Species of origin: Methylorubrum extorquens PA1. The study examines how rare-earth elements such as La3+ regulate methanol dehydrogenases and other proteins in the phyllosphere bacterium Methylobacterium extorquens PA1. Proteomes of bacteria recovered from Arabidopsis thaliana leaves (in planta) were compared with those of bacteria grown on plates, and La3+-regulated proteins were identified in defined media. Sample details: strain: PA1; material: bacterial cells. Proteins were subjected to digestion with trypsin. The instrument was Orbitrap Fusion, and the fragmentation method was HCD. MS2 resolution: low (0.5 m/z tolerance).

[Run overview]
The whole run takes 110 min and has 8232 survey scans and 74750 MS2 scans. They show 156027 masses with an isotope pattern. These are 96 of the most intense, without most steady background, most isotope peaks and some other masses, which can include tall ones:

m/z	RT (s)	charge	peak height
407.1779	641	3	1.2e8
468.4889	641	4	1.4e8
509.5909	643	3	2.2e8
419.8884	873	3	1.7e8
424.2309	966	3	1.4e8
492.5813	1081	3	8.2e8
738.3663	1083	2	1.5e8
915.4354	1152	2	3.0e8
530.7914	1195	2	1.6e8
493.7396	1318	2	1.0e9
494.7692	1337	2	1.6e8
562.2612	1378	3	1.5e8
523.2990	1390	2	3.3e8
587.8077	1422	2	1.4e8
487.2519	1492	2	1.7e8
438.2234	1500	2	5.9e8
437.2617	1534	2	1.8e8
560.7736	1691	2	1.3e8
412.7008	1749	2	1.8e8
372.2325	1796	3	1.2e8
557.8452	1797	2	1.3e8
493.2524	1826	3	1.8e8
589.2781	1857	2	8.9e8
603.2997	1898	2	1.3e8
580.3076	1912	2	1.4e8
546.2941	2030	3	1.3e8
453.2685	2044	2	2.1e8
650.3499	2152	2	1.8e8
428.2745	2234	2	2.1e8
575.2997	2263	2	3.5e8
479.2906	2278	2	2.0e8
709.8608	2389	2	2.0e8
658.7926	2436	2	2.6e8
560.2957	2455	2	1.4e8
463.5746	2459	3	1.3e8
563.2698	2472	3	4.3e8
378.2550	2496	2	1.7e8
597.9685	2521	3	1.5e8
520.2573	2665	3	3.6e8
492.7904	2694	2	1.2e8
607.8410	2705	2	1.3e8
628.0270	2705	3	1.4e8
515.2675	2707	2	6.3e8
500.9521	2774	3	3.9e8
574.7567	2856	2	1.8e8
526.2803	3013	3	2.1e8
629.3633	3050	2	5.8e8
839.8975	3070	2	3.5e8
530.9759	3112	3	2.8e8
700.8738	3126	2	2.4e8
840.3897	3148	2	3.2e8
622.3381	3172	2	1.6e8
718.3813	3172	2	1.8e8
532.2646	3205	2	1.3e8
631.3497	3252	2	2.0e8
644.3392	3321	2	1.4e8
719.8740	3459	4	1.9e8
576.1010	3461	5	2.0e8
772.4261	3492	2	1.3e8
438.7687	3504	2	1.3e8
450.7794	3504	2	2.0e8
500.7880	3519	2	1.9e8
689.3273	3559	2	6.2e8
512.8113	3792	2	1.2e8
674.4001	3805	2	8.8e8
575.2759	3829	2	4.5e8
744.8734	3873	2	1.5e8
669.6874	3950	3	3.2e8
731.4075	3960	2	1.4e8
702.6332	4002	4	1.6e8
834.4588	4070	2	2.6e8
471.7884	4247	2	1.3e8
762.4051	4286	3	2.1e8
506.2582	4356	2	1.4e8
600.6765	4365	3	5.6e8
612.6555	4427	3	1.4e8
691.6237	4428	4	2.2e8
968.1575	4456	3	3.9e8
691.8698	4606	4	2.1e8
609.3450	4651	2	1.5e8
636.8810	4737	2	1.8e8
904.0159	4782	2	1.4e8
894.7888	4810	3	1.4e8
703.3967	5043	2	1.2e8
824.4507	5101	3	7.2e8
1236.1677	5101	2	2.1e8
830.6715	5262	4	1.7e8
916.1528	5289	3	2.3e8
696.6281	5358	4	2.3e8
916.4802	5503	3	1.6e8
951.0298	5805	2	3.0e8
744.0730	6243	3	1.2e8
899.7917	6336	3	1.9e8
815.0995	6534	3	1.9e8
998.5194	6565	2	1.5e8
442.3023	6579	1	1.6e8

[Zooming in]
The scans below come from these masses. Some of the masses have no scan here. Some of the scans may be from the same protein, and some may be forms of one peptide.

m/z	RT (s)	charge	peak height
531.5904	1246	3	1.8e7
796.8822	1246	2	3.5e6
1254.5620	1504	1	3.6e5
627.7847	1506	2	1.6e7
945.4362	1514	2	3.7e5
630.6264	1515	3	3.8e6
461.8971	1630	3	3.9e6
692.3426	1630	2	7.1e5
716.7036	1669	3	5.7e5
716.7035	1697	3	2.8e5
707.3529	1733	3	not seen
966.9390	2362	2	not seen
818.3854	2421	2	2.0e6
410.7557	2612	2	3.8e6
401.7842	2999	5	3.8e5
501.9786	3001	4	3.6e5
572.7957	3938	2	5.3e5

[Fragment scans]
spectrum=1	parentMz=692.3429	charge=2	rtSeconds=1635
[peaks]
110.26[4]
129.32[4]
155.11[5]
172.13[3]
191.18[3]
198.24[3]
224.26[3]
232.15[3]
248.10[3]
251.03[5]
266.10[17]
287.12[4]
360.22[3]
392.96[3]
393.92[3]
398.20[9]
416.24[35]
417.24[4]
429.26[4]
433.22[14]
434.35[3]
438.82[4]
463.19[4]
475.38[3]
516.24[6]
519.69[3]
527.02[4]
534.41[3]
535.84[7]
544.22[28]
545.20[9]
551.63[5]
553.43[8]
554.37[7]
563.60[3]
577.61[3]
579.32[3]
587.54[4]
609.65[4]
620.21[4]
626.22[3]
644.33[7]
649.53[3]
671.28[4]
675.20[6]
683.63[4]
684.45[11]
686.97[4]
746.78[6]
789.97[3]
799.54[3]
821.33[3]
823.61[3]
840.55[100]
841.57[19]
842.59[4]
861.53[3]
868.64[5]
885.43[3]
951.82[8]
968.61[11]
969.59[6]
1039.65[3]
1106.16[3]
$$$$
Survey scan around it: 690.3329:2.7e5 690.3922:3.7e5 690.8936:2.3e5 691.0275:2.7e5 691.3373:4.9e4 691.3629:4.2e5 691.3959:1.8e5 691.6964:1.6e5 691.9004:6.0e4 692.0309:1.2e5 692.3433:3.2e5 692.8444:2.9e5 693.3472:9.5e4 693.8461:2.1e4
Explained peaks:
232.15	y2 +GR
644.33	y6
840.55	y8 +PV
968.61	y9 +Q
553.43	y10++ +H
416.24	b3 +DYH
544.22	b4 +Q
868.64	b7 +PVQ
1039.65	b9 +GN
823.61	y8-NH3
398.20	b3-H2O
251.03	a2
110.26	immonium H
417.24	b3 M+1
545.20	b4 M+1
841.57	y8 M+1
969.59	y9 M+1
Likeliest peptide: DYHQPVQGNLGR - 0.99
Protein: Catalase (katA, A0A1S1NVM4, Methylorubrum extorquens)

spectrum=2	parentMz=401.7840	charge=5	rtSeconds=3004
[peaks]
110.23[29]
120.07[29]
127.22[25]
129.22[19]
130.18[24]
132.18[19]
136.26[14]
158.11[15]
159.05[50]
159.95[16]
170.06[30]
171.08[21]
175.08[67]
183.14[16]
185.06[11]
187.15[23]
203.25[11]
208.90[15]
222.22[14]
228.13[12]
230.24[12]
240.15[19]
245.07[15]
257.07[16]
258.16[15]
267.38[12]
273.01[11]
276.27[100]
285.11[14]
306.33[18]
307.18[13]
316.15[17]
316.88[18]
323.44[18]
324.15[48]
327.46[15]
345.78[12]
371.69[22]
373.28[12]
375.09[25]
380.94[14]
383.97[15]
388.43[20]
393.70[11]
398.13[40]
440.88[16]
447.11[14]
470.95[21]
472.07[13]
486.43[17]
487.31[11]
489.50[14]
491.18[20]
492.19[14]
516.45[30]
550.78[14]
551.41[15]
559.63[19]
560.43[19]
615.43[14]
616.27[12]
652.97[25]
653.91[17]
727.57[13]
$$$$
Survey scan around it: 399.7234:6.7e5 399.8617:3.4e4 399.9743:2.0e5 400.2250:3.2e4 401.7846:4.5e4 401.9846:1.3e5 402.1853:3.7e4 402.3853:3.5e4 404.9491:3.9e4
Explained peaks:
175.08	y1 +R
388.43	y3 +GR
551.41	y4 +Y
276.27	y4++
491.18	y8++
652.97	y10++ +WH
110.23	immonium H
120.07	immonium F
136.26	immonium Y
159.05	immonium W
Likeliest peptide: MVWHFWHADEDYGRR - 0.95
Protein: Catalase (katA, A0A1S1NVM4, Methylorubrum extorquens)

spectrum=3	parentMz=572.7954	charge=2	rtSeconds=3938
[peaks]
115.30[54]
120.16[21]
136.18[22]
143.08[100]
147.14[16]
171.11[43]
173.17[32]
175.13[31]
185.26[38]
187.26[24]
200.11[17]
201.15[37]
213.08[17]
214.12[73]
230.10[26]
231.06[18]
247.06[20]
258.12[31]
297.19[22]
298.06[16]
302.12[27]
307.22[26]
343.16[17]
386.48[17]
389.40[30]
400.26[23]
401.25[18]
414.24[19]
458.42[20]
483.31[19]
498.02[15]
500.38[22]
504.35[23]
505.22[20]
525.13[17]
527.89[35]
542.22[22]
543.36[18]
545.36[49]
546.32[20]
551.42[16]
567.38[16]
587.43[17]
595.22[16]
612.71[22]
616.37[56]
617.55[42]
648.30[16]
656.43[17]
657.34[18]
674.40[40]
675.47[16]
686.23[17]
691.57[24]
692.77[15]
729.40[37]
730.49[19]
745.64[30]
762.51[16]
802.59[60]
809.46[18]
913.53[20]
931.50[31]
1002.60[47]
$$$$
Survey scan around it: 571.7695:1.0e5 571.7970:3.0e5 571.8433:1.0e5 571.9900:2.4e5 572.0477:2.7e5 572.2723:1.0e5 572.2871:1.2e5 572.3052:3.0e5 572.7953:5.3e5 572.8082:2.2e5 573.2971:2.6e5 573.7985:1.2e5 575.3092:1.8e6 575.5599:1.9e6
Explained peaks:
147.14	y1 +K
389.40	y3 +LE
504.35	y4 +D
674.40	y6 +GI
745.64	y7 +A
802.59	y8 +G
931.50	y9 +E
1002.60	y10 +A
143.08	b1 +(+43.01)-V
214.12	b2 +A
343.16	b3 +E
400.26	b4 +G
656.43	y6-H2O
913.53	y9-H2O
115.30	a1
675.47	y6 M+1
Likeliest peptide: (+43.01)-VAEGAGIDLEK - 0.90
Protein: Catalase (katA, A0A1S1NVM4, Methylorubrum extorquens)

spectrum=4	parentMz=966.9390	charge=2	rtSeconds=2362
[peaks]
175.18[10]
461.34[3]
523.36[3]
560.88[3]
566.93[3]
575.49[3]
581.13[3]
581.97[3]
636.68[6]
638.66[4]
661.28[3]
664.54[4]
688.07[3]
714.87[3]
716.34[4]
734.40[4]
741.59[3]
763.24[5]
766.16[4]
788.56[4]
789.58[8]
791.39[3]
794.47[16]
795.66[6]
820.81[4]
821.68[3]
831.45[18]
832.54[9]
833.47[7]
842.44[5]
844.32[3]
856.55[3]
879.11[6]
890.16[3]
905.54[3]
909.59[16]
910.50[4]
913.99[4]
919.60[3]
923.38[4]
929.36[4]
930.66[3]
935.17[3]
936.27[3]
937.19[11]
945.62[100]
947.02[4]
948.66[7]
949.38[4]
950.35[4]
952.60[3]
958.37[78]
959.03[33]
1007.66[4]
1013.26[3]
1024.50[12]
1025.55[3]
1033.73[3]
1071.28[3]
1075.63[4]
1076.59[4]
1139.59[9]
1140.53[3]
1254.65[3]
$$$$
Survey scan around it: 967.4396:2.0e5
Explained peaks:
175.18	y1 +R
794.47	y7
1254.65	y11
523.36	b4
1139.59	b9
661.28	b5-H2O
909.59	y8 or b7
1024.50	y9 or b8
958.37	parent-H2O++
795.66	y7 M+1
1140.53	b9 M+1
Likeliest peptide: (+43.01)-YQTSRTEDDYTQAGVR - 0.40
Protein: Catalase (katA, A0A1S1NVM4, Methylorubrum extorquens), if the peptide is right

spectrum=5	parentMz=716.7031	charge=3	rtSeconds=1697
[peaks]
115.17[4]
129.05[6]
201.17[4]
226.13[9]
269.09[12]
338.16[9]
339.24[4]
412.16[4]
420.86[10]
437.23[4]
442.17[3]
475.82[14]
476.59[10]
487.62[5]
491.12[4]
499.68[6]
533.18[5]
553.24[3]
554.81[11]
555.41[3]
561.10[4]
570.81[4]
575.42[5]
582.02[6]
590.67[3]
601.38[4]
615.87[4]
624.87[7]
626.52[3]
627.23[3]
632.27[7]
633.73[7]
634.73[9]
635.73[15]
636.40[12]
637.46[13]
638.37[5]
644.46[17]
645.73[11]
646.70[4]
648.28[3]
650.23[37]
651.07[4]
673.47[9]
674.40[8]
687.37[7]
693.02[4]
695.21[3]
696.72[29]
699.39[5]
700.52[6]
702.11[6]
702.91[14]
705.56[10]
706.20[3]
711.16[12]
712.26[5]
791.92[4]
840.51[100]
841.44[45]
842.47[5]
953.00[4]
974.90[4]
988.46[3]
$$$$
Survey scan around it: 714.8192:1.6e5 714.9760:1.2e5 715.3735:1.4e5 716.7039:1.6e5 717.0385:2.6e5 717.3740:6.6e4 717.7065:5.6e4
Explained peaks:
644.46	y6
840.51	y8 +PV
420.86	y8++
634.73	y11++ +YHQ
635.73	y17+++
637.46	b6
226.13	b2-H2O
711.16	parent-H2O+++
638.37	b6 M+1
841.44	y8 M+1
Likeliest peptide: (+43.01)-EAPKPAKDYHQPVQGNLGR - 0.75
Protein: Catalase (katA, A0A1S1NVM4, Methylorubrum extorquens), if the peptide is right

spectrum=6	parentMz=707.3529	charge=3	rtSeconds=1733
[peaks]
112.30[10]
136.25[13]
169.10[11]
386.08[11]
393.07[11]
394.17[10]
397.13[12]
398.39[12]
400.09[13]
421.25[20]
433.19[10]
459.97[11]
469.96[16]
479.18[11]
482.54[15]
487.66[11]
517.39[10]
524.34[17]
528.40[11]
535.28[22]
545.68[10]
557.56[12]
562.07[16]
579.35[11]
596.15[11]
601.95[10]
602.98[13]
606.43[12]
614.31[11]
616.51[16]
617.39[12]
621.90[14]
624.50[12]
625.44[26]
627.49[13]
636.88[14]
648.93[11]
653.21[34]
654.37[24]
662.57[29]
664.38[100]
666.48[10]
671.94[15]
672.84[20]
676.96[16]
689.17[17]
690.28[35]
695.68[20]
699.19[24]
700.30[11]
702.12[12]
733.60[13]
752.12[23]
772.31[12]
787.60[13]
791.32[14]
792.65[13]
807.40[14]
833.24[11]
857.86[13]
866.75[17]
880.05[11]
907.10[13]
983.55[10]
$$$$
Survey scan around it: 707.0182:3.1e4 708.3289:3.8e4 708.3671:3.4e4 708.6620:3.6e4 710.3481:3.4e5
Explained peaks: no ion series assigned
Likeliest peptide: unknown

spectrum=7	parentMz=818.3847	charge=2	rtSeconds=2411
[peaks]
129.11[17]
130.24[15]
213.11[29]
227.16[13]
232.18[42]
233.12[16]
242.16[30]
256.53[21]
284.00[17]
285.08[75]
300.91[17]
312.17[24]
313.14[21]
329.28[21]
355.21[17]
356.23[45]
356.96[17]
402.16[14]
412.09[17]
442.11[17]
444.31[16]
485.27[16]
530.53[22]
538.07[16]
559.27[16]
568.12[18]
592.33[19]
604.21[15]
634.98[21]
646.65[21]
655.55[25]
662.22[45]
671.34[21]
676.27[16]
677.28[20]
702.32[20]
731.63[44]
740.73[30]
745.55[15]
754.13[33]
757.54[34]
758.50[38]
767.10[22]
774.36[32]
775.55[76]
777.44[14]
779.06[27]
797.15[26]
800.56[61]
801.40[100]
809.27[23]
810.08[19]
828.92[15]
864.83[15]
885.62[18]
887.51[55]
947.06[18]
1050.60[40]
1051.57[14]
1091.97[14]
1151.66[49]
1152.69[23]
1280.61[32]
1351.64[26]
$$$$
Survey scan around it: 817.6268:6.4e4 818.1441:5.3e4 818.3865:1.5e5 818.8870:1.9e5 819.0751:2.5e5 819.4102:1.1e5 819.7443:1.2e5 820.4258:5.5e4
Explained peaks:
355.21	y3 +AHK
671.34	y7
887.51	y9 +TD
444.31	y9++
1050.60	y10 +Y
1151.66	y11 +T
1280.61	y12 +E
1351.64	y13 +A
676.27	y13++
285.08	b2 +(+43.01)-LQ
356.23	b3 +A
485.27	b4 +E
745.55	b14++
129.11	a1 or y1-H2O
809.27	parent-H2O++
1051.57	y10 M+1
1152.69	y11 M+1
Likeliest peptide: (+43.01)-LQAETYTDGSTAAHK - 0.85
Protein: Catalase (katA, A0A1S1NVM4, Methylorubrum extorquens)

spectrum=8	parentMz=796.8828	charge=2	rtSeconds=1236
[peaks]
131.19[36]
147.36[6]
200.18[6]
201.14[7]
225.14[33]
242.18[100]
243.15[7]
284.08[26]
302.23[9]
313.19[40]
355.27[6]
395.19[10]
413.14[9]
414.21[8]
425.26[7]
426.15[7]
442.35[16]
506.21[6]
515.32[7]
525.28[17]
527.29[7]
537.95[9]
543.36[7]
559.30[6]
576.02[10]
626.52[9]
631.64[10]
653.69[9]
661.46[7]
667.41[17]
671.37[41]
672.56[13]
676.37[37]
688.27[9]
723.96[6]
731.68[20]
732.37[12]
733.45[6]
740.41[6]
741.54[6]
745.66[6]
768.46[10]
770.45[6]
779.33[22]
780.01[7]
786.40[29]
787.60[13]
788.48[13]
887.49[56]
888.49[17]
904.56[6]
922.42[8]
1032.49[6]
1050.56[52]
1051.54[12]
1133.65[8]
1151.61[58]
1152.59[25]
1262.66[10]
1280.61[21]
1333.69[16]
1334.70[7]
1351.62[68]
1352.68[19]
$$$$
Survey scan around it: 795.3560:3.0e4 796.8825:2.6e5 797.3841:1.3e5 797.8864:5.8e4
Compared with scan 7, the neutral mass is about 43.00 Da lighter. The peaks in common include that scan's y3, y7, y9, y10, y11, y12, y13 and y13++. Shifted by that mass, divided by the ion's charge: scan 7's b2 to 242.18, b3 to 313.19, b4 to 442.35, b14++ to 723.96.
Explained peaks:
284.08	y2 +HK
355.27	y3 +A
426.15	y4 +A
527.29	y5 +T
671.37	y7 +GS
786.40	y8 +D
887.49	y9 +T
1050.56	y10 +Y
1151.61	y11 +T
1280.61	y12 +E
1351.62	y13 +A
676.37	y13++
740.41	y14++ +Q
242.18	b2 +LQ
313.19	b3 +A
442.35	b4 +E
543.36	b5 +T
922.42	b8 +YTD
723.96	b14++
768.46	y8-H2O
1032.49	y10-H2O
1133.65	y11-H2O
1262.66	y12-H2O
1333.69	y13-H2O
667.41	y13-H2O++
225.14	b2-NH3
425.26	b4-NH3
525.28	b5-H2O
688.27	b6-H2O
904.56	b8-H2O
515.32	a5
672.56	y7 M+1
787.60	y8 M+1
888.49	y9 M+1
1051.54	y10 M+1
1152.59	y11 M+1
1352.68	y13 M+1
Likeliest peptide: LQAETYTDGSTAAHK - 0.99
Protein: Catalase (katA, A0A1S1NVM4, Methylorubrum extorquens)

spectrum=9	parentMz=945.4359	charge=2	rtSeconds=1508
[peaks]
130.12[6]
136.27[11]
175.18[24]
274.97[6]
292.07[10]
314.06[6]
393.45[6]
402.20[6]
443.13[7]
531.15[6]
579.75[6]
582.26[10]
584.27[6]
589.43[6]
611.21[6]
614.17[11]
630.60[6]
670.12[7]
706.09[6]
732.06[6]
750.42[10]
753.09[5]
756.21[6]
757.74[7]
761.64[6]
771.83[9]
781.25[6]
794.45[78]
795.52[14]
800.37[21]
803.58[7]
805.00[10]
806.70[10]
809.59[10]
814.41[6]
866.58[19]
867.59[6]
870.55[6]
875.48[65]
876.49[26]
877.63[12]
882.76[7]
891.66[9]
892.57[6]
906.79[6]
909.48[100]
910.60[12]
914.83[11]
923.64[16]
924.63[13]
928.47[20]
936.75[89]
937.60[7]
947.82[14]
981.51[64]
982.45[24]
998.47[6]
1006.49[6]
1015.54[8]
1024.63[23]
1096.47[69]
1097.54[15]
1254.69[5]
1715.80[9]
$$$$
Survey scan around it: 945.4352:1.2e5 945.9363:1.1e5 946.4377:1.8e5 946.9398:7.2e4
Explained peaks:
175.18	y1 +R
402.20	y4 +AGV
794.45	y7 +YTQ
909.48	y8 +D
1024.63	y9 +D
1254.69	y11 +TE
706.09	y12++ +R
292.07	b2 +YQ
866.58	b7
981.51	b8 +D
1096.47	b9 +D
1715.80	b15
1006.49	y9-H2O
936.75	parent-H2O++
795.52	y7 M+1
867.59	b7 M+1
910.60	y8 M+1
982.45	b8 M+1
1097.54	b9 M+1
Likeliest peptide: YQTSRTEDDYTQAGVR - 0.99
Protein: Catalase (katA, A0A1S1NVM4, Methylorubrum extorquens)

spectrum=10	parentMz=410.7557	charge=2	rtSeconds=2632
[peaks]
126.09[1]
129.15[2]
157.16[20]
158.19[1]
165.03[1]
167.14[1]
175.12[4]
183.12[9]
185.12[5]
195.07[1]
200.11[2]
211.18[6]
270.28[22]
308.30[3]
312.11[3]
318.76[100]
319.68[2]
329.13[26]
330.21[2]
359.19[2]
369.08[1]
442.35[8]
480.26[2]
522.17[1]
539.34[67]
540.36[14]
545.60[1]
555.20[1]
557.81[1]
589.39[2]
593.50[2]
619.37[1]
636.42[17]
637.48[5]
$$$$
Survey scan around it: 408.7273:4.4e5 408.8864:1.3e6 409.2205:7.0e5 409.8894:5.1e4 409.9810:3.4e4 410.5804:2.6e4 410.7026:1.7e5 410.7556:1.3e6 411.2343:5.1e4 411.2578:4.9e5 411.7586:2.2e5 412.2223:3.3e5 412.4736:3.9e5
Explained peaks:
175.12	y1 +R
329.13	y3 +PG
442.35	y4 +L
539.34	y5 +P
270.28	y5++
636.42	y6 +P
318.76	y6++
185.12	b2 +AL
589.39	b6
312.11	y3-NH3
157.16	a2 or y1-H2O
540.36	y5 M+1
637.48	y6 M+1
Likeliest peptide: ALPPLPGR - 0.99
Protein: Catalase (katA, A0A1S1NVM4, Methylorubrum extorquens)

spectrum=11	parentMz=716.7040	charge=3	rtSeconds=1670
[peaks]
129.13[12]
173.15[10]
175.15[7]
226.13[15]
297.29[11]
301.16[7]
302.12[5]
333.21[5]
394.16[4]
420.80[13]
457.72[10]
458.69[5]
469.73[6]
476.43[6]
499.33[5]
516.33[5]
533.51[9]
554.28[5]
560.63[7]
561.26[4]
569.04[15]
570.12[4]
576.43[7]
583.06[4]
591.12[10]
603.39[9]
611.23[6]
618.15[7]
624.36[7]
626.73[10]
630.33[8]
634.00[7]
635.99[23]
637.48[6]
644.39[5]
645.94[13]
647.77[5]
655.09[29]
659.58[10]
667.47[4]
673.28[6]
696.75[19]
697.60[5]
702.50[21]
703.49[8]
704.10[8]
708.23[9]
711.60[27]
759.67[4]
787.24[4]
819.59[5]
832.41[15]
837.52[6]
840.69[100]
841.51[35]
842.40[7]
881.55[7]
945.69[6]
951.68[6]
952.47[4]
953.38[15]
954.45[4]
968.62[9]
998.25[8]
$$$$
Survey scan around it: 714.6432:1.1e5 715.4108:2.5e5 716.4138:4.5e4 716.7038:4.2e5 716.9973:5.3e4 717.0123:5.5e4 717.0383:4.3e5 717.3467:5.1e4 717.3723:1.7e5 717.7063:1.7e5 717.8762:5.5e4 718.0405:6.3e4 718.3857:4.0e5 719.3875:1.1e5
Explained peaks:
175.15	y1 +R
516.33	y5
644.39	y6 +Q
420.80	y8++ +PV
968.62	y9 +Q
953.38	y17++
635.99	y17+++
659.58	y18+++ +A
173.15	b1 +(+43.01)-E
637.48	b6
591.12	b10++
655.09	b11++ +Q
226.13	b2-H2O
645.94	b11-H2O++
840.69	y15++ or y8
Likeliest peptide: (+43.01)-EAPKPAKDYHQPVQGNLGR - 0.80
Protein: Catalase (katA, A0A1S1NVM4, Methylorubrum extorquens), if the peptide is right

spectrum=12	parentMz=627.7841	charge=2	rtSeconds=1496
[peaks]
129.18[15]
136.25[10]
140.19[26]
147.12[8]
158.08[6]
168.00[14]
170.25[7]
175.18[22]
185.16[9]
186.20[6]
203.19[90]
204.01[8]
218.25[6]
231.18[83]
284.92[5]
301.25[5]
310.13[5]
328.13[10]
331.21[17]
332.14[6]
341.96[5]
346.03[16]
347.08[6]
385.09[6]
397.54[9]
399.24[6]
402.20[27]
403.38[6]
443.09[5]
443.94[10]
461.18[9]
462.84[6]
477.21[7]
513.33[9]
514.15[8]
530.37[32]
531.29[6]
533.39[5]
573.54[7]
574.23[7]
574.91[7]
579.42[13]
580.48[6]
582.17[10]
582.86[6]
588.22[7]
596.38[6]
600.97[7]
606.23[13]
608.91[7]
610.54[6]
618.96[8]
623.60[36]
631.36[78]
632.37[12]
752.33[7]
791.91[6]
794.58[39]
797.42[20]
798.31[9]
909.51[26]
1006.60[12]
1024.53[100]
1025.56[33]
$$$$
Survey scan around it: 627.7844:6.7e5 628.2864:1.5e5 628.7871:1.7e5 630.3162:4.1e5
Relative to scan 9, the neutral mass is about 635.30 Da lighter. Recurring here: that scan's y1, y4, y7, y8 and y9. Shifted by that mass: scan 9's b7 to 231.18 (b2 here), b8 to 346.03 (b3 here), b9 to 461.18 (b4 here).
Explained peaks:
175.18	y1 +R
331.21	y3 +GV
402.20	y4 +A
530.37	y5 +Q
631.36	y6 +T
794.58	y7 +Y
909.51	y8 +D
1024.53	y9 +D
231.18	b2 +TE
346.03	b3 +D
461.18	b4 +D
158.08	y1-NH3
1006.60	y9-H2O
328.13	b3-H2O
606.23	b5-H2O
203.19	a2
618.96	parent-H2O++
136.25	immonium Y
403.38	y4 M+1
531.29	y5 M+1
632.37	y6 M+1
1025.56	y9 M+1
Likeliest peptide: TEDDYTQAGVR - 0.99
Protein: Catalase (katA, A0A1S1NVM4, Methylorubrum extorquens)

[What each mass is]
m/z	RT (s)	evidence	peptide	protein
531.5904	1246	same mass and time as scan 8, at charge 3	LQAETYTDGSTAAHK	katA
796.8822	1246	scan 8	LQAETYTDGSTAAHK	katA
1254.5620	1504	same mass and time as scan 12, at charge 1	TEDDYTQAGVR	katA
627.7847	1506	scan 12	TEDDYTQAGVR	katA
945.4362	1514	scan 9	YQTSRTEDDYTQAGVR	katA
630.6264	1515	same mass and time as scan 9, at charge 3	YQTSRTEDDYTQAGVR	katA
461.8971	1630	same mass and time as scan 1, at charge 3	DYHQPVQGNLGR	katA
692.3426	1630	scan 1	DYHQPVQGNLGR	katA
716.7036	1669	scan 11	(+43.01)-EAPKPAKDYHQPVQGNLGR (uncertain)	katA, if the peptide is right
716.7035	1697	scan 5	(+43.01)-EAPKPAKDYHQPVQGNLGR (uncertain)	katA, if the peptide is right
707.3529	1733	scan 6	unknown	-
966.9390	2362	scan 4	(+43.01)-YQTSRTEDDYTQAGVR (only a guess)	katA, if the peptide is right
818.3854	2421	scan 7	(+43.01)-LQAETYTDGSTAAHK	katA
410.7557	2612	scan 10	ALPPLPGR	katA
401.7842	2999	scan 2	MVWHFWHADEDYGRR	katA
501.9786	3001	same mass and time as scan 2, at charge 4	MVWHFWHADEDYGRR	katA
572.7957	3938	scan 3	(+43.01)-VAEGAGIDLEK	katA

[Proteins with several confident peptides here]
- Scans 1, 2, 3, 7, 8, 9, 10 and 12: 7 peptides of Catalase (katA, A0A1S1NVM4, Methylorubrum extorquens). These scans cover residues 412-439, 470-495, 498-505 and 512-526 of its 530 residues. Scans 4, 5 and 11 may belong here too.